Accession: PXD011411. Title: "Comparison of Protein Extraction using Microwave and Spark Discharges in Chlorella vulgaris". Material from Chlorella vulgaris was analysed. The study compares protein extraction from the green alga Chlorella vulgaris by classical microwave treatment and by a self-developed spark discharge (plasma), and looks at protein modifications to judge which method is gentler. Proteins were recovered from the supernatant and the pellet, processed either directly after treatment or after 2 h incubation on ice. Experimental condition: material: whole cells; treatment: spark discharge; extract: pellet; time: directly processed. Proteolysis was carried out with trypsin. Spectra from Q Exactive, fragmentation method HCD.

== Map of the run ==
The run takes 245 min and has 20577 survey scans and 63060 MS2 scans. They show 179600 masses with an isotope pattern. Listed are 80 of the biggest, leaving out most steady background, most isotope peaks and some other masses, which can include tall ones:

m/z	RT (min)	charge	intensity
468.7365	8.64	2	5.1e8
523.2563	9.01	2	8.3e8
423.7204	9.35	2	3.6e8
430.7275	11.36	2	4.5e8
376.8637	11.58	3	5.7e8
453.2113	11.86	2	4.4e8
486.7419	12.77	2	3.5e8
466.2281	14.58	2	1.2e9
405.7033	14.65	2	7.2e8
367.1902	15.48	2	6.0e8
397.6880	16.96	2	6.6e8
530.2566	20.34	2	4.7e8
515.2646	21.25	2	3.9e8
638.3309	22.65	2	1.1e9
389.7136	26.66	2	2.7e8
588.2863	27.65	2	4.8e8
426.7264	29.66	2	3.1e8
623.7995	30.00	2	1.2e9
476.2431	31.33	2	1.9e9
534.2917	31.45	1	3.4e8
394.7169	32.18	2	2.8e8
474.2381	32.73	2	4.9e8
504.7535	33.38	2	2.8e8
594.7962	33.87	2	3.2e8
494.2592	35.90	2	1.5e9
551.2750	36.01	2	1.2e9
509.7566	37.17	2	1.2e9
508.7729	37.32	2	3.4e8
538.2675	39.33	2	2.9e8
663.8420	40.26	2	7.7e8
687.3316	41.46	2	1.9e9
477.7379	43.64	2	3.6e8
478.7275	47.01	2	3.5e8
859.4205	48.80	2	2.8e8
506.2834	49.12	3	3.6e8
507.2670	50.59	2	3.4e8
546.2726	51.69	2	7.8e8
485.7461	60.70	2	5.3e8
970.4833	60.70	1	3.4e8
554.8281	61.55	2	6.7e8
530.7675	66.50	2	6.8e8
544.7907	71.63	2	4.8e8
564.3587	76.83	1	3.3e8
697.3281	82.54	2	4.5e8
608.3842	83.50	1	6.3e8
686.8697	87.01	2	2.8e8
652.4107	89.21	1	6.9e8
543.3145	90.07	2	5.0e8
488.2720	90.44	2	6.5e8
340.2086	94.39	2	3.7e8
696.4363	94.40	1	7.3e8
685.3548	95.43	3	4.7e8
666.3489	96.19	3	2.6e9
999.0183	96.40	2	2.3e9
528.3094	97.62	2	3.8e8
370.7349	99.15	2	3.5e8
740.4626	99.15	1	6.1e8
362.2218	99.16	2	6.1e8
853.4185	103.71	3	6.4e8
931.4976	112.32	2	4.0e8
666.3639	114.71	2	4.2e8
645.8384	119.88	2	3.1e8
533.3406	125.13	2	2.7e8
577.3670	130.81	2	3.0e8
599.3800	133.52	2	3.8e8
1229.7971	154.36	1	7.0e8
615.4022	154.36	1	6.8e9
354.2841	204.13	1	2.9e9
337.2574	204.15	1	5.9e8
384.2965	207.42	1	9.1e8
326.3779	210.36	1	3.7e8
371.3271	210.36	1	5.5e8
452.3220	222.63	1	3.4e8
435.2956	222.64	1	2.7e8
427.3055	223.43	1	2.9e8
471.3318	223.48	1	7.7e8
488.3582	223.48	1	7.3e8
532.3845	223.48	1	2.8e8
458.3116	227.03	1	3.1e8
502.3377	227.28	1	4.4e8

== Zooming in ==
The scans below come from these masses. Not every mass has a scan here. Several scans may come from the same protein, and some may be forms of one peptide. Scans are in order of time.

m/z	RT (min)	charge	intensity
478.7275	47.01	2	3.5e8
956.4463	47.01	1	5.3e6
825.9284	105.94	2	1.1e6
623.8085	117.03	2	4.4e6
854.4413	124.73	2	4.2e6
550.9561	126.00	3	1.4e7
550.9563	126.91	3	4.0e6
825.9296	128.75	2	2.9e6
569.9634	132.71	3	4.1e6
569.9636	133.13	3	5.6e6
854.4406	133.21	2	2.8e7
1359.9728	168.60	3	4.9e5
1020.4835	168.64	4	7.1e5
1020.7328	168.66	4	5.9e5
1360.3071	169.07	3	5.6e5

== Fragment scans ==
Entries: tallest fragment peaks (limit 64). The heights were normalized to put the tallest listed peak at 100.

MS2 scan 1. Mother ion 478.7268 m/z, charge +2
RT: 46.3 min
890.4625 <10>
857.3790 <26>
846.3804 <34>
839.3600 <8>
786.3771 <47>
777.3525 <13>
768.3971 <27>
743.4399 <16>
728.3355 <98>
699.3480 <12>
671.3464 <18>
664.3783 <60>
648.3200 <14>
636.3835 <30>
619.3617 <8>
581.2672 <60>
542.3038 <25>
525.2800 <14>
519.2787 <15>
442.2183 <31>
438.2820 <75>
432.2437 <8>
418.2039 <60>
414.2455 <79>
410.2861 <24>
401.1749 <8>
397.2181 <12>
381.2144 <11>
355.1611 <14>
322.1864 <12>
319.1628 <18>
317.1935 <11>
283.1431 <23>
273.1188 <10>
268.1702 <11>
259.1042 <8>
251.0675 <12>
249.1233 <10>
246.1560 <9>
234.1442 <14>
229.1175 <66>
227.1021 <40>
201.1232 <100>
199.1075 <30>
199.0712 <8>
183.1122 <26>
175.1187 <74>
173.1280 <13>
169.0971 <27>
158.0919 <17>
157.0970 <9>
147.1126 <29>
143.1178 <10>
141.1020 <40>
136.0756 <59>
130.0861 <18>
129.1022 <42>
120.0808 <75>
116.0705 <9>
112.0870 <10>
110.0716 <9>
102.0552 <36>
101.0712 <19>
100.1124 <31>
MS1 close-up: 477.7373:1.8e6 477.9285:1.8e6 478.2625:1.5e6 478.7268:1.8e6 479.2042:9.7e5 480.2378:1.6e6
ID: VEFYGADR [99%]
Ion assignments:
890.4625 <10> = unassigned
857.3790 <26> = y7
846.3804 <34> = unassigned
839.3600 <8> = y7-H2O
786.3771 <47> = unassigned
777.3525 <13> = unassigned
768.3971 <27> = unassigned
743.4399 <16> = unassigned
728.3355 <98> = y6
699.3480 <12> = unassigned
671.3464 <18> = unassigned
664.3783 <60> = unassigned
648.3200 <14> = unassigned
636.3835 <30> = unassigned
619.3617 <8> = unassigned
581.2672 <60> = y5
542.3038 <25> = unassigned
525.2800 <14> = unassigned
519.2787 <15> = unassigned
442.2183 <31> = unassigned
438.2820 <75> = unassigned
432.2437 <8> = unassigned
418.2039 <60> = y4
414.2455 <79> = unassigned
410.2861 <24> = unassigned
401.1749 <8> = y4-NH3
397.2181 <12> = unassigned
381.2144 <11> = unassigned
355.1611 <14> = unassigned
322.1864 <12> = unassigned
319.1628 <18> = unassigned
317.1935 <11> = unassigned
283.1431 <23> = unassigned
273.1188 <10> = y2-NH3
268.1702 <11> = unassigned
259.1042 <8> = unassigned
251.0675 <12> = unassigned
249.1233 <10> = unassigned
246.1560 <9> = unassigned
234.1442 <14> = unassigned
229.1175 <66> = b2
227.1021 <40> = unassigned
201.1232 <100> = a2
199.1075 <30> = unassigned
199.0712 <8> = unassigned
183.1122 <26> = unassigned
175.1187 <74> = y1
173.1280 <13> = unassigned
169.0971 <27> = unassigned
158.0919 <17> = y1-NH3
157.0970 <9> = unassigned
147.1126 <29> = unassigned
143.1178 <10> = unassigned
141.1020 <40> = unassigned
136.0756 <59> = imm. Y
130.0861 <18> = unassigned
129.1022 <42> = unassigned
120.0808 <75> = imm. F
116.0705 <9> = unassigned
112.0870 <10> = imm. R-NH3
110.0716 <9> = unassigned
102.0552 <36> = imm. E
101.0712 <19> = unassigned
100.1124 <31> = unassigned

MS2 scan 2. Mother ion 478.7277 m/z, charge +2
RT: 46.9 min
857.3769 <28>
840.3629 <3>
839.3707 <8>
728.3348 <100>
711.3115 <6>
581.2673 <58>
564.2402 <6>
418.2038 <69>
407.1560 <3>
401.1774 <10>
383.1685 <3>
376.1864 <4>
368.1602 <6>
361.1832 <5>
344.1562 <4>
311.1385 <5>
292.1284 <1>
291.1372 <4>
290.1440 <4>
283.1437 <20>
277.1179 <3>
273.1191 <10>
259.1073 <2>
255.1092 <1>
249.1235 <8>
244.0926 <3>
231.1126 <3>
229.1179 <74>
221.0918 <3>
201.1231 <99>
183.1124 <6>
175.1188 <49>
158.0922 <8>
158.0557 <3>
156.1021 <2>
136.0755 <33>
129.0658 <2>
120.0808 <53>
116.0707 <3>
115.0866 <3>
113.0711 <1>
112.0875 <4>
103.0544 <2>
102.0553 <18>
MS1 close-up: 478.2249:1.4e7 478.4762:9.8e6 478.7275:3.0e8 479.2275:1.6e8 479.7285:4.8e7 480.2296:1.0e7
Same precursor as scan 1. The peaks in common include that scan's b2, y1, y4, y5, y6 and y7.
ID: VEFYGADR [99%]
Ion assignments:
857.3769 <28> = y7
840.3629 <3> = unassigned
839.3707 <8> = y7-H2O
728.3348 <100> = y6
711.3115 <6> = y6-NH3
581.2673 <58> = y5
564.2402 <6> = y5-NH3
418.2038 <69> = y4
407.1560 <3> = internal YGAD
401.1774 <10> = y4-NH3
383.1685 <3> = unassigned
376.1864 <4> = b3
368.1602 <6> = internal FYG
361.1832 <5> = y3
344.1562 <4> = y3-NH3
311.1385 <5> = internal FY
292.1284 <1> = internal YGA
291.1372 <4> = y5²⁺
290.1440 <4> = y2
283.1437 <20> = internal FY-CO
277.1179 <3> = internal EF
273.1191 <10> = y2-NH3
259.1073 <2> = internal EF-H2O
255.1092 <1> = unassigned
249.1235 <8> = internal EF-CO
244.0926 <3> = internal GAD
231.1126 <3> = unassigned
229.1179 <74> = b2
221.0918 <3> = internal YG
201.1231 <99> = a2
183.1124 <6> = unassigned
175.1188 <49> = y1
158.0922 <8> = y1-NH3
158.0557 <3> = unassigned
156.1021 <2> = unassigned
136.0755 <33> = imm. Y
129.0658 <2> = internal GA
120.0808 <53> = imm. F
116.0707 <3> = unassigned
115.0866 <3> = unassigned
113.0711 <1> = unassigned
112.0875 <4> = imm. R-NH3
103.0544 <2> = unassigned
102.0553 <18> = imm. E

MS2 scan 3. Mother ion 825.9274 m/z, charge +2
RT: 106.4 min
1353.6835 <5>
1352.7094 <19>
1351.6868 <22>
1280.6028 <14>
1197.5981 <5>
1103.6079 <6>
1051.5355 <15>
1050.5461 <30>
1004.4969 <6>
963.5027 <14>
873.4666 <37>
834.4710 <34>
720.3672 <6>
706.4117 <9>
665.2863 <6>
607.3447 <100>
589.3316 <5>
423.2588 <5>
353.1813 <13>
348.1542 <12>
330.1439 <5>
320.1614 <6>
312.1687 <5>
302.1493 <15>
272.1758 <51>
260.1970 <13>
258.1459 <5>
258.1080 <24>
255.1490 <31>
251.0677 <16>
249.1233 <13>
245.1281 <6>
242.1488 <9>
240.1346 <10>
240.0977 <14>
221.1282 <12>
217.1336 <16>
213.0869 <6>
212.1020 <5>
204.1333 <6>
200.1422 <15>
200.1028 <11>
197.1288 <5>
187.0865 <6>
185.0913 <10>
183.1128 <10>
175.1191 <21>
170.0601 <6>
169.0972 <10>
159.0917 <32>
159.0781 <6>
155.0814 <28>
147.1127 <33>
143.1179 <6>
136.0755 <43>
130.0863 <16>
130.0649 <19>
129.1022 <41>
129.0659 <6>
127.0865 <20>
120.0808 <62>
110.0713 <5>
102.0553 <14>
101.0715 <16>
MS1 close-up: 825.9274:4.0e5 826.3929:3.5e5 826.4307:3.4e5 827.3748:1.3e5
ID: WLGPFSEGAVPSYLK [99%]
Ion assignments:
1353.6835 <5> = unassigned
1352.7094 <19> = unassigned
1351.6868 <22> = y13
1280.6028 <14> = unassigned
1197.5981 <5> = unassigned
1103.6079 <6> = unassigned
1051.5355 <15> = unassigned
1050.5461 <30> = y10
1004.4969 <6> = unassigned
963.5027 <14> = unassigned
873.4666 <37> = unassigned
834.4710 <34> = y8
720.3672 <6> = unassigned
706.4117 <9> = y6
665.2863 <6> = unassigned
607.3447 <100> = y5
589.3316 <5> = y5-H2O
423.2588 <5> = y3
353.1813 <13> = unassigned
348.1542 <12> = internal PSY
330.1439 <5> = internal PSY-H2O
320.1614 <6> = unassigned
312.1687 <5> = unassigned
302.1493 <15> = internal GPF
272.1758 <51> = a2
260.1970 <13> = y2
258.1459 <5> = unassigned
258.1080 <24> = internal EGA
255.1490 <31> = unassigned
251.0677 <16> = unassigned
249.1233 <13> = unassigned
245.1281 <6> = internal PF
242.1488 <9> = unassigned
240.1346 <10> = unassigned
240.0977 <14> = internal EGA-H2O
221.1282 <12> = unassigned
217.1336 <16> = internal PF-CO
213.0869 <6> = unassigned
212.1020 <5> = unassigned
204.1333 <6> = unassigned
200.1422 <15> = unassigned
200.1028 <11> = unassigned
197.1288 <5> = internal VP
187.0865 <6> = unassigned
185.0913 <10> = internal PS
183.1128 <10> = unassigned
175.1191 <21> = unassigned
170.0601 <6> = unassigned
169.0972 <10> = unassigned
159.0917 <32> = imm. W
159.0781 <6> = unassigned
155.0814 <28> = internal GP
147.1127 <33> = y1
143.1179 <6> = unassigned
136.0755 <43> = imm. Y
130.0863 <16> = y1-NH3
130.0649 <19> = unassigned
129.1022 <41> = y1-H2O
129.0659 <6> = internal GA
127.0865 <20> = internal GP-CO
120.0808 <62> = imm. F
110.0713 <5> = unassigned
102.0553 <14> = imm. E
101.0715 <16> = internal GA-CO

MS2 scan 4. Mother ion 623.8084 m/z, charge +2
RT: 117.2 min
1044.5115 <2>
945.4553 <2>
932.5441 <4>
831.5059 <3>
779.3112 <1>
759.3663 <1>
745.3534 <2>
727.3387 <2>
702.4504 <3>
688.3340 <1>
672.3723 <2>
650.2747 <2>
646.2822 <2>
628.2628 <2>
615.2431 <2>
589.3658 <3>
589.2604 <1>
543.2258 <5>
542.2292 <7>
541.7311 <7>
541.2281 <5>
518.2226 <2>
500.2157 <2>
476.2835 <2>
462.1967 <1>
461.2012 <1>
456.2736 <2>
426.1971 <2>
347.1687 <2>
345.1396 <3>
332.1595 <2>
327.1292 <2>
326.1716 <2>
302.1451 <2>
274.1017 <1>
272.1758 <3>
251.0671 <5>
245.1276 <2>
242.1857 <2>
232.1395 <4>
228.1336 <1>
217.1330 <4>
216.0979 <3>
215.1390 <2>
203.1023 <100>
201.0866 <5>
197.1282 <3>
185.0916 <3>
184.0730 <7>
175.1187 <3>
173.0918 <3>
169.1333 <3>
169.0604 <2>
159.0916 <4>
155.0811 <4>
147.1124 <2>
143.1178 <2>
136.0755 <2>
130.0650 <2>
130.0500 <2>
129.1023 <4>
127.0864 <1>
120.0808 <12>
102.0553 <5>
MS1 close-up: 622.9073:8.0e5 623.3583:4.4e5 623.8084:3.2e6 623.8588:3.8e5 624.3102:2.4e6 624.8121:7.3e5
ID: no reliable match

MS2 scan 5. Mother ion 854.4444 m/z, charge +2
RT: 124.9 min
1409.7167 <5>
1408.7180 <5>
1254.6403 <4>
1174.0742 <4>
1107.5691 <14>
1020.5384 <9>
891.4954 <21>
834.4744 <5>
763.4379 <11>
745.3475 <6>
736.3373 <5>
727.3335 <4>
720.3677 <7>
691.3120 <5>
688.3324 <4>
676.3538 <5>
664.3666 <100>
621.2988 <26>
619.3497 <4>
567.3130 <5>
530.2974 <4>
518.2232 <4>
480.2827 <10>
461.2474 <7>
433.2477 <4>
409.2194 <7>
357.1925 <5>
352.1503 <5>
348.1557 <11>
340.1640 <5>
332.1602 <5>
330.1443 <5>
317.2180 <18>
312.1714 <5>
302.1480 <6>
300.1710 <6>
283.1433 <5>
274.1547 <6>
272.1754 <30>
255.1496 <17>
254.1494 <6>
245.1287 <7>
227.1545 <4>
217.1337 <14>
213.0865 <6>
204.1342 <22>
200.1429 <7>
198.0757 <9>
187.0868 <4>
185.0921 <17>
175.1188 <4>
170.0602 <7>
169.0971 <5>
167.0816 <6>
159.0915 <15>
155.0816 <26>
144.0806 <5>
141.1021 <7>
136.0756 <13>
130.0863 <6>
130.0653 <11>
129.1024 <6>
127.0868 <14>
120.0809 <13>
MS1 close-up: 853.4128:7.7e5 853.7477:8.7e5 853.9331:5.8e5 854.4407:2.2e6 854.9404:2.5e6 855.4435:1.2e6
ID: unassigned

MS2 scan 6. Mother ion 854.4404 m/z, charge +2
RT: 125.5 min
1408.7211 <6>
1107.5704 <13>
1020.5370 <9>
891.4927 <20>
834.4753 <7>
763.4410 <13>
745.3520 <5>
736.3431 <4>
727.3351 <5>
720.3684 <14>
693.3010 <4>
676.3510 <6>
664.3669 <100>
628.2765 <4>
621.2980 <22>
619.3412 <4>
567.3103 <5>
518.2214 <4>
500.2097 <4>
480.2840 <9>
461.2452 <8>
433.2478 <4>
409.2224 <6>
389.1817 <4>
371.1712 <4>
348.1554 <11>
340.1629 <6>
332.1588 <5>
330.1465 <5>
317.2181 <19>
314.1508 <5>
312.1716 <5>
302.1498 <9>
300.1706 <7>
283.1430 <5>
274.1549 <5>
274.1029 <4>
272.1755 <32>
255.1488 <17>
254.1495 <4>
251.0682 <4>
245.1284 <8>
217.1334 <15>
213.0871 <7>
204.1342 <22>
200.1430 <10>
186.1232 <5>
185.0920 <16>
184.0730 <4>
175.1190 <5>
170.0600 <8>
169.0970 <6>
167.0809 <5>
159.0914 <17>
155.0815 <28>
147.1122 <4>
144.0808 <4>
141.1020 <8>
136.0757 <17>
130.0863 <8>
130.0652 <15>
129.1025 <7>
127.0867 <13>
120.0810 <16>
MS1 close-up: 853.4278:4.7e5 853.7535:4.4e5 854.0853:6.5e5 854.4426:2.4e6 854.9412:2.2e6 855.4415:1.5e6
ID: unassigned

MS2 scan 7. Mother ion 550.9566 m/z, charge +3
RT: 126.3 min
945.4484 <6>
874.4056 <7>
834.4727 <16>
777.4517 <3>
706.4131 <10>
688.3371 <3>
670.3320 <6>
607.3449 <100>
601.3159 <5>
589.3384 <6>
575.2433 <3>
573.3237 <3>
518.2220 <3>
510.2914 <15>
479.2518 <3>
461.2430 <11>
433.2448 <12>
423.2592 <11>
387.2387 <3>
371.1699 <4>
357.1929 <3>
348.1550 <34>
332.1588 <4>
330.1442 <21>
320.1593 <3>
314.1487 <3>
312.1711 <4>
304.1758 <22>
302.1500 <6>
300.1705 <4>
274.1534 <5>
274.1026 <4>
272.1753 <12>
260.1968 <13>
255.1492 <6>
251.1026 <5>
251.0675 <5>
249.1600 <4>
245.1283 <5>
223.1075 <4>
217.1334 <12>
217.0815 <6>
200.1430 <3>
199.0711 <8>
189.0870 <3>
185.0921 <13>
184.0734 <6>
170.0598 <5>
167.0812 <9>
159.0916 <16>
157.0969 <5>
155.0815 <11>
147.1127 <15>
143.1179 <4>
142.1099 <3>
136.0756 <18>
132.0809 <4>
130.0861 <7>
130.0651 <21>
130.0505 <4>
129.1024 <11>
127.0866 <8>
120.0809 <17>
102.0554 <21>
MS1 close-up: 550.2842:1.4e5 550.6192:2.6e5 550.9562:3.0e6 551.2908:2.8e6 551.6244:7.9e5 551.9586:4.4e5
Same neutral mass as scan 3, at another charge, but 20 min later. Shared peaks include scan 3's y1, y2, y3, y5, y6 and y8.
ID: WLGPFSEGAVPSYLK [99%]
Ion assignments:
945.4484 <6> = b9
874.4056 <7> = b8
834.4727 <16> = y8
777.4517 <3> = y7
706.4131 <10> = y6
688.3371 <3> = unassigned
670.3320 <6> = b6-H2O
607.3449 <100> = y5
601.3159 <5> = b5
589.3384 <6> = y5-H2O
575.2433 <3> = unassigned
573.3237 <3> = unassigned
518.2220 <3> = internal PFSEG
510.2914 <15> = y4
479.2518 <3> = unassigned
461.2430 <11> = internal PSYL
433.2448 <12> = unassigned
423.2592 <11> = y3
387.2387 <3> = unassigned
371.1699 <4> = unassigned
357.1929 <3> = b3
348.1550 <34> = internal PSY
332.1588 <4> = internal PFS
330.1442 <21> = internal PSY-H2O
320.1593 <3> = unassigned
314.1487 <3> = internal PFS-H2O
312.1711 <4> = unassigned
304.1758 <22> = y5²⁺
302.1500 <6> = internal GPF
300.1705 <4> = b2
274.1534 <5> = unassigned
274.1026 <4> = internal SEG
272.1753 <12> = a2
260.1968 <13> = y2
255.1492 <6> = unassigned
251.1026 <5> = internal SY
251.0675 <5> = unassigned
249.1600 <4> = unassigned
245.1283 <5> = internal PF
223.1075 <4> = internal SY-CO
217.1334 <12> = internal PF-CO
217.0815 <6> = internal SE
200.1430 <3> = unassigned
199.0711 <8> = internal SE-H2O
189.0870 <3> = internal SE-CO
185.0921 <13> = internal PS
184.0734 <6> = unassigned
170.0598 <5> = unassigned
167.0812 <9> = internal PS-H2O
159.0916 <16> = imm. W
157.0969 <5> = internal PS-CO
155.0815 <11> = internal GP
147.1127 <15> = y1
143.1179 <4> = unassigned
142.1099 <3> = unassigned
136.0756 <18> = imm. Y
132.0809 <4> = unassigned
130.0861 <7> = y1-NH3
130.0651 <21> = unassigned
130.0505 <4> = unassigned
129.1024 <11> = y1-H2O
127.0866 <8> = internal GP-CO
120.0809 <17> = imm. F
102.0554 <21> = imm. E

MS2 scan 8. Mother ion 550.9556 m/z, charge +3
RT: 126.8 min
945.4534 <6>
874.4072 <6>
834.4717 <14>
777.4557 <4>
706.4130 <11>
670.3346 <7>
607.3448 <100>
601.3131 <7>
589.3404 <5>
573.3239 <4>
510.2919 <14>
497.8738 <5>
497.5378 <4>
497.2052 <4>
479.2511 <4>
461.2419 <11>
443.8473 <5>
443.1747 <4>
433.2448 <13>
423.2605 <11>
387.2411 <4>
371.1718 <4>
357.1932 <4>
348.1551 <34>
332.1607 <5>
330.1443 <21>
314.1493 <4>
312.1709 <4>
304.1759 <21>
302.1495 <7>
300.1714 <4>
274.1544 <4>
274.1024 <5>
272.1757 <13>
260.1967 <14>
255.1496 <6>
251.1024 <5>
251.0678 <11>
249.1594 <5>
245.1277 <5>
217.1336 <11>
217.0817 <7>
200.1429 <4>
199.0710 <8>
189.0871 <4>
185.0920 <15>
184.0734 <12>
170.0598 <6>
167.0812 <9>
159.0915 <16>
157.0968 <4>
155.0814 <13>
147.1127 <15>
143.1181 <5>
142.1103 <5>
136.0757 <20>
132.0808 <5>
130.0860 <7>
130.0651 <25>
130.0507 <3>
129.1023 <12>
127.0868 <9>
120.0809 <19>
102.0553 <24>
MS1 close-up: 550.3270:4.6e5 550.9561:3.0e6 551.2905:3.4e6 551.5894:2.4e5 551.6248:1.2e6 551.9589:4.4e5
Same precursor as scan 7. Shared peaks include scan 7's y2, y3, y4, y5, y5²⁺, y6, y7 and y8.
ID: WLGPFSEGAVPSYLK [99%]
Ion assignments:
945.4534 <6> = b9
874.4072 <6> = b8
834.4717 <14> = y8
777.4557 <4> = y7
706.4130 <11> = y6
670.3346 <7> = b6-H2O
607.3448 <100> = y5
601.3131 <7> = b5
589.3404 <5> = y5-H2O
573.3239 <4> = unassigned
510.2919 <14> = y4
497.8738 <5> = unassigned
497.5378 <4> = unassigned
497.2052 <4> = unassigned
479.2511 <4> = unassigned
461.2419 <11> = internal PSYL
443.8473 <5> = unassigned
443.1747 <4> = unassigned
433.2448 <13> = unassigned
423.2605 <11> = y3
387.2411 <4> = unassigned
371.1718 <4> = unassigned
357.1932 <4> = b3
348.1551 <34> = internal PSY
332.1607 <5> = internal PFS
330.1443 <21> = internal PSY-H2O
314.1493 <4> = internal PFS-H2O
312.1709 <4> = unassigned
304.1759 <21> = y5²⁺
302.1495 <7> = internal GPF
300.1714 <4> = b2
274.1544 <4> = unassigned
274.1024 <5> = internal SEG
272.1757 <13> = a2
260.1967 <14> = y2
255.1496 <6> = unassigned
251.1024 <5> = internal SY
251.0678 <11> = unassigned
249.1594 <5> = unassigned
245.1277 <5> = internal PF
217.1336 <11> = internal PF-CO
217.0817 <7> = internal SE
200.1429 <4> = unassigned
199.0710 <8> = internal SE-H2O
189.0871 <4> = internal SE-CO
185.0920 <15> = internal PS
184.0734 <12> = unassigned
170.0598 <6> = unassigned
167.0812 <9> = internal PS-H2O
159.0915 <16> = imm. W
157.0968 <4> = internal PS-CO
155.0814 <13> = internal GP
147.1127 <15> = y1
143.1181 <5> = unassigned
142.1103 <5> = unassigned
136.0757 <20> = imm. Y
132.0808 <5> = unassigned
130.0860 <7> = y1-NH3
130.0651 <25> = unassigned
130.0507 <3> = unassigned
129.1023 <12> = y1-H2O
127.0868 <9> = internal GP-CO
120.0809 <19> = imm. F
102.0553 <24> = imm. E

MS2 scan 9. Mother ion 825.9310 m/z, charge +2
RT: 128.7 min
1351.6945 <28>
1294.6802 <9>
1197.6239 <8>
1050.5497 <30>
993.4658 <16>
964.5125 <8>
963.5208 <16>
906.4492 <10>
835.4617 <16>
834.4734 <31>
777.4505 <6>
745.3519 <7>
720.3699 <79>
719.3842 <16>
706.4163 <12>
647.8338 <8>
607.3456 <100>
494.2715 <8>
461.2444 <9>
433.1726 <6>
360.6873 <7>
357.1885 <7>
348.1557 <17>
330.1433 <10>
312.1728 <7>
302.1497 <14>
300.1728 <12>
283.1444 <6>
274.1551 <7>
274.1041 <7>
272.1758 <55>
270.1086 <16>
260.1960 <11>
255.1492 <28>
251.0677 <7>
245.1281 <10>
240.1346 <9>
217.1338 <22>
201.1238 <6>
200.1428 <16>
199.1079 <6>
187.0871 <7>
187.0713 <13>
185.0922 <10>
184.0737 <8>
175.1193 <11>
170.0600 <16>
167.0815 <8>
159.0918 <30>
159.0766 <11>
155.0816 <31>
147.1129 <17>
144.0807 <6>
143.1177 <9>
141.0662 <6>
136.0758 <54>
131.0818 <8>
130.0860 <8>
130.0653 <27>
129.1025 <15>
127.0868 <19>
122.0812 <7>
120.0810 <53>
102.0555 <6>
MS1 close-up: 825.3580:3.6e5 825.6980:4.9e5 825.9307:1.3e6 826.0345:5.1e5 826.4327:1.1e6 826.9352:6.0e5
Same neutral mass as scan 7, in a different charge state, but 2 min later. Recurring here: that scan's b2, b3, y1, y2, y5, y6, y7 and y8.
ID: WLGPFSEGAVPSYLK [99%]
Ion assignments:
1351.6945 <28> = y13
1294.6802 <9> = y12
1197.6239 <8> = y11
1050.5497 <30> = y10
993.4658 <16> = unassigned
964.5125 <8> = unassigned
963.5208 <16> = y9
906.4492 <10> = unassigned
835.4617 <16> = unassigned
834.4734 <31> = y8
777.4505 <6> = y7
745.3519 <7> = unassigned
720.3699 <79> = unassigned
719.3842 <16> = unassigned
706.4163 <12> = y6
647.8338 <8> = y12²⁺
607.3456 <100> = y5
494.2715 <8> = unassigned
461.2444 <9> = unassigned
433.1726 <6> = unassigned
360.6873 <7> = unassigned
357.1885 <7> = b3
348.1557 <17> = internal PSY
330.1433 <10> = internal PSY-H2O
312.1728 <7> = unassigned
302.1497 <14> = internal GPF
300.1728 <12> = b2
283.1444 <6> = unassigned
274.1551 <7> = unassigned
274.1041 <7> = internal SEG
272.1758 <55> = a2
270.1086 <16> = unassigned
260.1960 <11> = y2
255.1492 <28> = unassigned
251.0677 <7> = unassigned
245.1281 <10> = internal PF
240.1346 <9> = unassigned
217.1338 <22> = internal PF-CO
201.1238 <6> = unassigned
200.1428 <16> = unassigned
199.1079 <6> = unassigned
187.0871 <7> = unassigned
187.0713 <13> = internal EG
185.0922 <10> = internal PS
184.0737 <8> = unassigned
175.1193 <11> = unassigned
170.0600 <16> = unassigned
167.0815 <8> = internal PS-H2O
159.0918 <30> = imm. W
159.0766 <11> = internal EG-CO
155.0816 <31> = internal GP
147.1129 <17> = y1
144.0807 <6> = unassigned
143.1177 <9> = unassigned
141.0662 <6> = unassigned
136.0758 <54> = imm. Y
131.0818 <8> = unassigned
130.0860 <8> = y1-NH3
130.0653 <27> = unassigned
129.1025 <15> = y1-H2O
127.0868 <19> = internal GP-CO
122.0812 <7> = unassigned
120.0810 <53> = imm. F
102.0555 <6> = imm. E

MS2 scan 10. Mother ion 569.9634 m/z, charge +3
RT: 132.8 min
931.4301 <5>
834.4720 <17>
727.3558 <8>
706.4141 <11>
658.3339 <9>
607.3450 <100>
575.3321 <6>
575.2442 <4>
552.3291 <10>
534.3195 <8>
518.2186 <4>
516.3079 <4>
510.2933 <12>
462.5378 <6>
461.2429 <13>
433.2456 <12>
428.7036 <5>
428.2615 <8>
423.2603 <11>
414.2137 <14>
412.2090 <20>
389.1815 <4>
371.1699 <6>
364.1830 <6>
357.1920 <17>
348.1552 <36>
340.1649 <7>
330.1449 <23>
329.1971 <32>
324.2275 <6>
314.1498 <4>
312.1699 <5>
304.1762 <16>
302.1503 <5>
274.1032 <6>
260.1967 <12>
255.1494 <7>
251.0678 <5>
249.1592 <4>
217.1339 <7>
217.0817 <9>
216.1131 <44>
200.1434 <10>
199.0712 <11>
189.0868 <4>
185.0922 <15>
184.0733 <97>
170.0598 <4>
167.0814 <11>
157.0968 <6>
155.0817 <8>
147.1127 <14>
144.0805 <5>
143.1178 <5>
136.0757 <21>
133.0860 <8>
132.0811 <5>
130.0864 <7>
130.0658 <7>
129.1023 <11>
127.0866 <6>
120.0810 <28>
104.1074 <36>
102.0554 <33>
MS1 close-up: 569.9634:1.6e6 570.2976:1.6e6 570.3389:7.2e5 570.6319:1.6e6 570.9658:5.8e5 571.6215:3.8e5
Compared with scan 7, the neutral mass is about 57.02 Da heavier. Recurring here: that scan's y1, y2, y3, y4, y5, y5²⁺, y6 and y8. Shifted by that mass: scan 7's b2 to 357.19, b3 to 414.21, b5 to 658.33, b8 to 931.43.
ID: (cam)-WLGPFSEGAVPSYLK [65%]
Ion assignments:
931.4301 <5> = b8
834.4720 <17> = y8
727.3558 <8> = b6-H2O
706.4141 <11> = y6
658.3339 <9> = b5
607.3450 <100> = y5
575.3321 <6> = unassigned
575.2442 <4> = unassigned
552.3291 <10> = unassigned
534.3195 <8> = unassigned
518.2186 <4> = unassigned
516.3079 <4> = unassigned
510.2933 <12> = y4
462.5378 <6> = unassigned
461.2429 <13> = internal PSYL
433.2456 <12> = unassigned
428.7036 <5> = unassigned
428.2615 <8> = unassigned
423.2603 <11> = y3
414.2137 <14> = b3
412.2090 <20> = unassigned
389.1815 <4> = internal GPFS
371.1699 <6> = unassigned
364.1830 <6> = unassigned
357.1920 <17> = b2
348.1552 <36> = internal PSY
340.1649 <7> = unassigned
330.1449 <23> = internal PSY-H2O
329.1971 <32> = a2
324.2275 <6> = unassigned
314.1498 <4> = unassigned
312.1699 <5> = unassigned
304.1762 <16> = y5²⁺
302.1503 <5> = internal GPF
274.1032 <6> = internal SEG
260.1967 <12> = y2
255.1494 <7> = unassigned
251.0678 <5> = unassigned
249.1592 <4> = unassigned
217.1339 <7> = unassigned
217.0817 <9> = internal SE
216.1131 <44> = a1
200.1434 <10> = unassigned
199.0712 <11> = internal SE-H2O
189.0868 <4> = internal SE-CO
185.0922 <15> = internal PS
184.0733 <97> = unassigned
170.0598 <4> = unassigned
167.0814 <11> = internal PS-H2O
157.0968 <6> = internal PS-CO
155.0817 <8> = internal GP
147.1127 <14> = y1
144.0805 <5> = unassigned
143.1178 <5> = unassigned
136.0757 <21> = imm. Y
133.0860 <8> = unassigned
132.0811 <5> = unassigned
130.0864 <7> = y1-NH3
130.0658 <7> = unassigned
129.1023 <11> = y1-H2O
127.0866 <6> = internal GP-CO
120.0810 <28> = imm. F
104.1074 <36> = unassigned
102.0554 <33> = imm. E

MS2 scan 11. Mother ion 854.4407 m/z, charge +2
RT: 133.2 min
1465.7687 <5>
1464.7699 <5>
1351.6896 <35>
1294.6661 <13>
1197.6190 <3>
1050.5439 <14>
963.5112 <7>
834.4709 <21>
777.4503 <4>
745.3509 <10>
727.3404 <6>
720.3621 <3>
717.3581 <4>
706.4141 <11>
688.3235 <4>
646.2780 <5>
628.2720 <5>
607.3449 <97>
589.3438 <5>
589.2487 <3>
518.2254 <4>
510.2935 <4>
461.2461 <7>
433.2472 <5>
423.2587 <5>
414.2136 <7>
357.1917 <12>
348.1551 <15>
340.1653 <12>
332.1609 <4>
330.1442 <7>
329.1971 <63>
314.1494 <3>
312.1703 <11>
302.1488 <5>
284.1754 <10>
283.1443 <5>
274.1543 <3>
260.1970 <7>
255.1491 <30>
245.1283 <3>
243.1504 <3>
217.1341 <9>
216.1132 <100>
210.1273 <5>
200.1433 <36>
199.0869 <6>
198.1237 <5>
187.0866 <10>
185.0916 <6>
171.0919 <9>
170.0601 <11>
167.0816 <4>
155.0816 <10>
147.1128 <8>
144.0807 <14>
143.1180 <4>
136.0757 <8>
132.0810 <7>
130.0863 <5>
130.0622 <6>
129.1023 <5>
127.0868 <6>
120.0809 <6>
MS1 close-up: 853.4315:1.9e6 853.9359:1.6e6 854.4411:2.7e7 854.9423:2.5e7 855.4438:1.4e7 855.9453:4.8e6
Relative to scan 7, the neutral mass is about 57.02 Da heavier. Shared peaks include scan 7's y1, y2, y3, y4, y5, y6, y7 and y8. Shifted by that mass: that scan's b2 to 357.19, b3 to 414.21.
ID: (cam)-WLGPFSEGAVPSYLK [70%]
Ion assignments:
1465.7687 <5> = y14 M+1
1464.7699 <5> = y14
1351.6896 <35> = y13
1294.6661 <13> = y12
1197.6190 <3> = y11
1050.5439 <14> = y10
963.5112 <7> = y9
834.4709 <21> = y8
777.4503 <4> = y7
745.3509 <10> = unassigned
727.3404 <6> = unassigned
720.3621 <3> = unassigned
717.3581 <4> = unassigned
706.4141 <11> = y6
688.3235 <4> = unassigned
646.2780 <5> = unassigned
628.2720 <5> = unassigned
607.3449 <97> = y5
589.3438 <5> = unassigned
589.2487 <3> = unassigned
518.2254 <4> = internal PFSEG
510.2935 <4> = y4
461.2461 <7> = unassigned
433.2472 <5> = unassigned
423.2587 <5> = y3
414.2136 <7> = b3
357.1917 <12> = b2
348.1551 <15> = internal PSY
340.1653 <12> = unassigned
332.1609 <4> = internal PFS
330.1442 <7> = internal PSY-H2O
329.1971 <63> = a2
314.1494 <3> = internal PFS-H2O
312.1703 <11> = unassigned
302.1488 <5> = internal GPF
284.1754 <10> = unassigned
283.1443 <5> = unassigned
274.1543 <3> = unassigned
260.1970 <7> = y2
255.1491 <30> = unassigned
245.1283 <3> = internal PF
243.1504 <3> = unassigned
217.1341 <9> = internal PF-CO
216.1132 <100> = a1
210.1273 <5> = unassigned
200.1433 <36> = unassigned
199.0869 <6> = unassigned
198.1237 <5> = unassigned
187.0866 <10> = unassigned
185.0916 <6> = internal PS
171.0919 <9> = unassigned
170.0601 <11> = unassigned
167.0816 <4> = internal PS-H2O
155.0816 <10> = internal GP
147.1128 <8> = y1
144.0807 <14> = unassigned
143.1180 <4> = unassigned
136.0757 <8> = imm. Y
132.0810 <7> = unassigned
130.0863 <5> = y1-NH3
130.0622 <6> = unassigned
129.1023 <5> = y1-H2O
127.0868 <6> = internal GP-CO
120.0809 <6> = imm. F

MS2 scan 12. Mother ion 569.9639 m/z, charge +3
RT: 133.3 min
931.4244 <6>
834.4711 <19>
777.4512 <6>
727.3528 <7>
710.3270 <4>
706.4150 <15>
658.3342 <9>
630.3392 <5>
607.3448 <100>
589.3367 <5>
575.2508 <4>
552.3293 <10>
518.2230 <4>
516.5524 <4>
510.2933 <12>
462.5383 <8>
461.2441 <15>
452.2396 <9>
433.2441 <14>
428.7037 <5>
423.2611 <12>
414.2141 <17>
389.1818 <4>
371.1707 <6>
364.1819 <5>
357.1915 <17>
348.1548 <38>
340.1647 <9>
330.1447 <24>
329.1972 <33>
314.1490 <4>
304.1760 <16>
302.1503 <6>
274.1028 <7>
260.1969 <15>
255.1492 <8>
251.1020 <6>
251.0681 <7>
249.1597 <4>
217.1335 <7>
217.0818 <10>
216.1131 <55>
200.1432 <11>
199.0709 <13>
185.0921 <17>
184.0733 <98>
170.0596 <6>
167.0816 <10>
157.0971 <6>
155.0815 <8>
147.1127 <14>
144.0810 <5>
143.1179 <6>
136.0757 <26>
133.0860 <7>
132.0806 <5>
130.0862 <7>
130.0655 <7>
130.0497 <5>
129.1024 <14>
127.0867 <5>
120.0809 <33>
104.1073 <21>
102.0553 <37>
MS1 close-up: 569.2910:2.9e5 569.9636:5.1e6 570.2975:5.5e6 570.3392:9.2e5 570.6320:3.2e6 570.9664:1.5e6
Against scan 7, this peptide measures about 57.02 Da heavier. The peaks in common include that scan's y2, y3, y4, y5, y5²⁺, y6, y7 and y8. Moved by the same mass: scan 7's b2 to 357.19, b3 to 414.21, b5 to 658.33, b8 to 931.42.
ID: (cam)-WLGPFSEGAVPSYLK [65%]
Ion assignments:
931.4244 <6> = b8
834.4711 <19> = y8
777.4512 <6> = y7
727.3528 <7> = b6-H2O
710.3270 <4> = unassigned
706.4150 <15> = y6
658.3342 <9> = b5
630.3392 <5> = a5
607.3448 <100> = y5
589.3367 <5> = y5-H2O
575.2508 <4> = unassigned
552.3293 <10> = unassigned
518.2230 <4> = internal PFSEG
516.5524 <4> = unassigned
510.2933 <12> = y4
462.5383 <8> = unassigned
461.2441 <15> = unassigned
452.2396 <9> = unassigned
433.2441 <14> = unassigned
428.7037 <5> = unassigned
423.2611 <12> = y3
414.2141 <17> = b3
389.1818 <4> = internal GPFS
371.1707 <6> = unassigned
364.1819 <5> = unassigned
357.1915 <17> = b2
348.1548 <38> = internal PSY
340.1647 <9> = unassigned
330.1447 <24> = internal PSY-H2O
329.1972 <33> = a2
314.1490 <4> = unassigned
304.1760 <16> = y5²⁺
302.1503 <6> = internal GPF
274.1028 <7> = internal SEG
260.1969 <15> = y2
255.1492 <8> = unassigned
251.1020 <6> = internal SY
251.0681 <7> = unassigned
249.1597 <4> = unassigned
217.1335 <7> = unassigned
217.0818 <10> = internal SE
216.1131 <55> = a1
200.1432 <11> = unassigned
199.0709 <13> = internal SE-H2O
185.0921 <17> = internal PS
184.0733 <98> = unassigned
170.0596 <6> = unassigned
167.0816 <10> = internal PS-H2O
157.0971 <6> = internal PS-CO
155.0815 <8> = internal GP
147.1127 <14> = y1
144.0810 <5> = unassigned
143.1179 <6> = unassigned
136.0757 <26> = imm. Y
133.0860 <7> = unassigned
132.0806 <5> = unassigned
130.0862 <7> = y1-NH3
130.0655 <7> = unassigned
130.0497 <5> = unassigned
129.1024 <14> = y1-H2O
127.0867 <5> = internal GP-CO
120.0809 <33> = imm. F
104.1073 <21> = unassigned
102.0553 <37> = imm. E

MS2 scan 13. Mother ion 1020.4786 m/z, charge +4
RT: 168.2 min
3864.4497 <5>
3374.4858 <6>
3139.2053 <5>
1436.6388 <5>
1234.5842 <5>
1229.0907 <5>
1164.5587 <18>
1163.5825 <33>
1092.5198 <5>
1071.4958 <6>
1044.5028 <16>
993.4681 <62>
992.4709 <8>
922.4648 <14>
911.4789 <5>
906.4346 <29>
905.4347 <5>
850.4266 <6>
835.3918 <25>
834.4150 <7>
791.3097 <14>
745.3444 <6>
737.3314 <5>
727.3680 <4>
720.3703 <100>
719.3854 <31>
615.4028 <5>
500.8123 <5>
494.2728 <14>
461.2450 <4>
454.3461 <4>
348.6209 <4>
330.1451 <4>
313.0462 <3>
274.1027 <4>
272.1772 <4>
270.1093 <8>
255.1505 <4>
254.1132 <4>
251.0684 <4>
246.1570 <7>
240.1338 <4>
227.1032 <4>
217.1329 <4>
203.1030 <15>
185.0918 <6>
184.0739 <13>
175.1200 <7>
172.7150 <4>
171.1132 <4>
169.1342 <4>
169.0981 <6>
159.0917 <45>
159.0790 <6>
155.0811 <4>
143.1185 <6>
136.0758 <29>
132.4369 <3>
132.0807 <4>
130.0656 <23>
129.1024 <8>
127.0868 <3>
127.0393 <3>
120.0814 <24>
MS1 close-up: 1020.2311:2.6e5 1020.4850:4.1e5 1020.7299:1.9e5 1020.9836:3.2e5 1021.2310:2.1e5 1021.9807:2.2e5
ID: WLGPFSEGAVPSYLKGEFPGDYGWDSAGLSADPETFAR as its M+2 isotope [90%]
Ion assignments:
3864.4497 <5> = unassigned
3374.4858 <6> = unassigned
3139.2053 <5> = unassigned
1436.6388 <5> = unassigned
1234.5842 <5> = unassigned
1229.0907 <5> = unassigned
1164.5587 <18> = unassigned
1163.5825 <33> = y11
1092.5198 <5> = unassigned
1071.4958 <6> = unassigned
1044.5028 <16> = b10
993.4681 <62> = y9
992.4709 <8> = unassigned
922.4648 <14> = unassigned
911.4789 <5> = unassigned
906.4346 <29> = y8
905.4347 <5> = unassigned
850.4266 <6> = unassigned
835.3918 <25> = y7
834.4150 <7> = unassigned
791.3097 <14> = unassigned
745.3444 <6> = unassigned
737.3314 <5> = unassigned
727.3680 <4> = unassigned
720.3703 <100> = y6
719.3854 <31> = unassigned
615.4028 <5> = unassigned
500.8123 <5> = unassigned
494.2728 <14> = y4
461.2450 <4> = unassigned
454.3461 <4> = unassigned
348.6209 <4> = unassigned
330.1451 <4> = unassigned
313.0462 <3> = unassigned
274.1027 <4> = internal SEG
272.1772 <4> = a2
270.1093 <8> = internal PGD
255.1505 <4> = unassigned
254.1132 <4> = unassigned
251.0684 <4> = unassigned
246.1570 <7> = y2
240.1338 <4> = unassigned
227.1032 <4> = internal PE
217.1329 <4> = unassigned
203.1030 <15> = unassigned
185.0918 <6> = internal PS
184.0739 <13> = unassigned
175.1200 <7> = y1
172.7150 <4> = unassigned
171.1132 <4> = internal LG
169.1342 <4> = unassigned
169.0981 <6> = unassigned
159.0917 <45> = imm. W
159.0790 <6> = unassigned
155.0811 <4> = internal GP
143.1185 <6> = internal LG-CO
136.0758 <29> = imm. Y
132.4369 <3> = unassigned
132.0807 <4> = unassigned
130.0656 <23> = unassigned
129.1024 <8> = unassigned
127.0868 <3> = internal GP-CO
127.0393 <3> = unassigned
120.0814 <24> = imm. F

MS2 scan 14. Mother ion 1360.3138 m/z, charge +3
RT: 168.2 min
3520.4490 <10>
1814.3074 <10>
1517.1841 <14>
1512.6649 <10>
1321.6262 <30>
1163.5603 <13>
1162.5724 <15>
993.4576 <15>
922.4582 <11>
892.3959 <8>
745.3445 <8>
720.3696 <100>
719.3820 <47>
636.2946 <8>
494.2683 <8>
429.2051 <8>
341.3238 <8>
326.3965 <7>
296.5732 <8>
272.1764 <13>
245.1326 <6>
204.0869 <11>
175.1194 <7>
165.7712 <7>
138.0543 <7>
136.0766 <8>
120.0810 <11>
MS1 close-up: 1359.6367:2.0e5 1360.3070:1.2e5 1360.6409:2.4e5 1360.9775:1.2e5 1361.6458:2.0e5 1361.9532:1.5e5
ID: WLGPFSEGAVPSYLKGEFPGDYGWDSAGLSADPETFAR as its M+2 isotope [60%]
Ion assignments:
3520.4490 <10> = unassigned
1814.3074 <10> = unassigned
1517.1841 <14> = y28²⁺
1512.6649 <10> = unassigned
1321.6262 <30> = y13
1163.5603 <13> = y11
1162.5724 <15> = unassigned
993.4576 <15> = y9
922.4582 <11> = unassigned
892.3959 <8> = unassigned
745.3445 <8> = unassigned
720.3696 <100> = y6
719.3820 <47> = unassigned
636.2946 <8> = unassigned
494.2683 <8> = y4
429.2051 <8> = unassigned
341.3238 <8> = unassigned
326.3965 <7> = unassigned
296.5732 <8> = unassigned
272.1764 <13> = a2
245.1326 <6> = unassigned
204.0869 <11> = unassigned
175.1194 <7> = y1
165.7712 <7> = unassigned
138.0543 <7> = unassigned
136.0766 <8> = imm. Y
120.0810 <11> = imm. F

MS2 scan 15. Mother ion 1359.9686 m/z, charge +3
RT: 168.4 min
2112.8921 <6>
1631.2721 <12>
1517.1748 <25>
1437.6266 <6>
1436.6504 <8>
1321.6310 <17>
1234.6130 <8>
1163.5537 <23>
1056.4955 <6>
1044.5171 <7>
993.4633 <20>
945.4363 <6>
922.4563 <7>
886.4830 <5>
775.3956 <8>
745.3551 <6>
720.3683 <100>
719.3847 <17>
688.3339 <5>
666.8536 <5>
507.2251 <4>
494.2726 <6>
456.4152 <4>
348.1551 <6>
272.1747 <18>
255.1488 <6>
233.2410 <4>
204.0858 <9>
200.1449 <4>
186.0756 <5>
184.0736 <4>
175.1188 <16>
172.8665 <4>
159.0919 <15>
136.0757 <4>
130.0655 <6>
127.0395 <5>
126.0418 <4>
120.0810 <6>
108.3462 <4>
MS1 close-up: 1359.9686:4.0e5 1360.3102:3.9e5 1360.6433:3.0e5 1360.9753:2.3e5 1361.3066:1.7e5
ID: WLGPFSEGAVPSYLKGEFPGDYGWDSAGLSADPETFAR as its M+1 isotope [90%]
Ion assignments:
2112.8921 <6> = unassigned
1631.2721 <12> = unassigned
1517.1748 <25> = y28²⁺
1437.6266 <6> = unassigned
1436.6504 <8> = y14
1321.6310 <17> = y13
1234.6130 <8> = y12
1163.5537 <23> = y11
1056.4955 <6> = unassigned
1044.5171 <7> = b10
993.4633 <20> = y9
945.4363 <6> = b9
922.4563 <7> = unassigned
886.4830 <5> = unassigned
775.3956 <8> = unassigned
745.3551 <6> = unassigned
720.3683 <100> = y6
719.3847 <17> = unassigned
688.3339 <5> = b6
666.8536 <5> = unassigned
507.2251 <4> = unassigned
494.2726 <6> = y4
456.4152 <4> = unassigned
348.1551 <6> = internal PSY
272.1747 <18> = a2
255.1488 <6> = unassigned
233.2410 <4> = unassigned
204.0858 <9> = unassigned
200.1449 <4> = unassigned
186.0756 <5> = unassigned
184.0736 <4> = unassigned
175.1188 <16> = y1
172.8665 <4> = unassigned
159.0919 <15> = imm. W
136.0757 <4> = imm. Y
130.0655 <6> = unassigned
127.0395 <5> = unassigned
126.0418 <4> = unassigned
120.0810 <6> = imm. F
108.3462 <4> = unassigned

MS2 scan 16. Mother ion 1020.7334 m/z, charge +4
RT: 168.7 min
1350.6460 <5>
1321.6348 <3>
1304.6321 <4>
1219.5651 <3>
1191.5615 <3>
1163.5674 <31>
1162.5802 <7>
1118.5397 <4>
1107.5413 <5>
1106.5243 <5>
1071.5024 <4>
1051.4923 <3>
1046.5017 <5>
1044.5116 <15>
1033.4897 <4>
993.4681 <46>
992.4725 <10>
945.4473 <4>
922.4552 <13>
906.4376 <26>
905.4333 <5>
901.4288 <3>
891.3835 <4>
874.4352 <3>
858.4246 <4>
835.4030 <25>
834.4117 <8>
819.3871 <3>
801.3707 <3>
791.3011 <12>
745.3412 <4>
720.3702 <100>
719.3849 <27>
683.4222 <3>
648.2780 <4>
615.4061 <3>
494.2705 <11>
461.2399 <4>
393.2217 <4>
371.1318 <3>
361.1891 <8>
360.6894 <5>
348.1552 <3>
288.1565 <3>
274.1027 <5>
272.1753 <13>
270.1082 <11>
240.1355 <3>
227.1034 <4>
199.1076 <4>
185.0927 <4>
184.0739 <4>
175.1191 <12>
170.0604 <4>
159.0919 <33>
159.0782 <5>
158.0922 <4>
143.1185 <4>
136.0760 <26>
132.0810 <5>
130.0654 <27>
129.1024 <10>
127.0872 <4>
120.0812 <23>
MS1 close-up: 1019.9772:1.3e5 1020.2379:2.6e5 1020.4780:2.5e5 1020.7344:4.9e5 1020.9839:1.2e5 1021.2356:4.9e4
ID: WLGPFSEGAVPSYLKGEFPGDYGWDSAGLSADPETFAR as its M+3 isotope [90%]
Ion assignments:
1350.6460 <5> = unassigned
1321.6348 <3> = y13
1304.6321 <4> = y13-NH3
1219.5651 <3> = b23-NH3²⁺
1191.5615 <3> = unassigned
1163.5674 <31> = y11
1162.5802 <7> = unassigned
1118.5397 <4> = unassigned
1107.5413 <5> = unassigned
1106.5243 <5> = unassigned
1071.5024 <4> = unassigned
1051.4923 <3> = unassigned
1046.5017 <5> = unassigned
1044.5116 <15> = b10
1033.4897 <4> = unassigned
993.4681 <46> = y9
992.4725 <10> = unassigned
945.4473 <4> = b9
922.4552 <13> = unassigned
906.4376 <26> = y8
905.4333 <5> = unassigned
901.4288 <3> = b17-NH3²⁺
891.3835 <4> = unassigned
874.4352 <3> = unassigned
858.4246 <4> = unassigned
835.4030 <25> = y7
834.4117 <8> = unassigned
819.3871 <3> = unassigned
801.3707 <3> = unassigned
791.3011 <12> = unassigned
745.3412 <4> = unassigned
720.3702 <100> = y6
719.3849 <27> = unassigned
683.4222 <3> = unassigned
648.2780 <4> = unassigned
615.4061 <3> = unassigned
494.2705 <11> = y4
461.2399 <4> = internal PSYL
393.2217 <4> = y3
371.1318 <3> = unassigned
361.1891 <8> = y6²⁺ M+1
360.6894 <5> = y6²⁺
348.1552 <3> = internal PSY
288.1565 <3> = unassigned
274.1027 <5> = internal SEG
272.1753 <13> = a2
270.1082 <11> = internal PGD
240.1355 <3> = unassigned
227.1034 <4> = internal PE
199.1076 <4> = internal PE-CO
185.0927 <4> = internal PS
184.0739 <4> = unassigned
175.1191 <12> = y1
170.0604 <4> = unassigned
159.0919 <33> = imm. W
159.0782 <5> = internal SA
158.0922 <4> = y1-NH3
143.1185 <4> = unassigned
136.0760 <26> = imm. Y
132.0810 <5> = unassigned
130.0654 <27> = unassigned
129.1024 <10> = unassigned
127.0872 <4> = unassigned
120.0812 <23> = imm. F

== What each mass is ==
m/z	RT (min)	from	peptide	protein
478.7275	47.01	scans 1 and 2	VEFYGADR	Chlorophyll a-b binding protein, chloroplastic (A0A9D4YZI8)
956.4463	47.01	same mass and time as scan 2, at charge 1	VEFYGADR	Chlorophyll a-b binding protein, chloroplastic (A0A9D4YZI8)
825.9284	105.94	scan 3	WLGPFSEGAVPSYLK	Chlorophyll a-b binding protein, chloroplastic (A0A9D4YZI8)
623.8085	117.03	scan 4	not assigned	-
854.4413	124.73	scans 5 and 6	not assigned	-
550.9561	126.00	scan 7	WLGPFSEGAVPSYLK	Chlorophyll a-b binding protein, chloroplastic (A0A9D4YZI8)
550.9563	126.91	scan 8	WLGPFSEGAVPSYLK	Chlorophyll a-b binding protein, chloroplastic (A0A9D4YZI8)
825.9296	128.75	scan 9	WLGPFSEGAVPSYLK	Chlorophyll a-b binding protein, chloroplastic (A0A9D4YZI8)
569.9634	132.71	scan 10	(cam)-WLGPFSEGAVPSYLK (uncertain)	Chlorophyll a-b binding protein, chloroplastic (A0A9D4YZI8), if the peptide is right
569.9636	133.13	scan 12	(cam)-WLGPFSEGAVPSYLK (uncertain)	Chlorophyll a-b binding protein, chloroplastic (A0A9D4YZI8), if the peptide is right
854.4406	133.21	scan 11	(cam)-WLGPFSEGAVPSYLK (uncertain)	Chlorophyll a-b binding protein, chloroplastic (A0A9D4YZI8), if the peptide is right
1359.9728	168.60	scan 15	WLGPFSEGAVPSYLKGEFPGDYGWDSAGLSADPETFAR as its M+1 isotope	Chlorophyll a-b binding protein, chloroplastic (A0A9D4YZI8)
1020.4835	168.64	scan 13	WLGPFSEGAVPSYLKGEFPGDYGWDSAGLSADPETFAR as its M+2 isotope	Chlorophyll a-b binding protein, chloroplastic (A0A9D4YZI8)
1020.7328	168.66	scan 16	WLGPFSEGAVPSYLKGEFPGDYGWDSAGLSADPETFAR as its M+3 isotope	Chlorophyll a-b binding protein, chloroplastic (A0A9D4YZI8)
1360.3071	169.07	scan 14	WLGPFSEGAVPSYLKGEFPGDYGWDSAGLSADPETFAR as its M+2 isotope (uncertain)	Chlorophyll a-b binding protein, chloroplastic (A0A9D4YZI8), if the peptide is right

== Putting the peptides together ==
- Scans 1, 2, 3, 7, 8, 9, 13, 15 and 16: 3 peptides of Chlorophyll a-b binding protein, chloroplastic (D9Q98_002614, A0A9D4YZI8). These scans cover residues 30-37 and 40-77 of its 252 residues. Scans 10, 11, 12 and 14 may belong here too.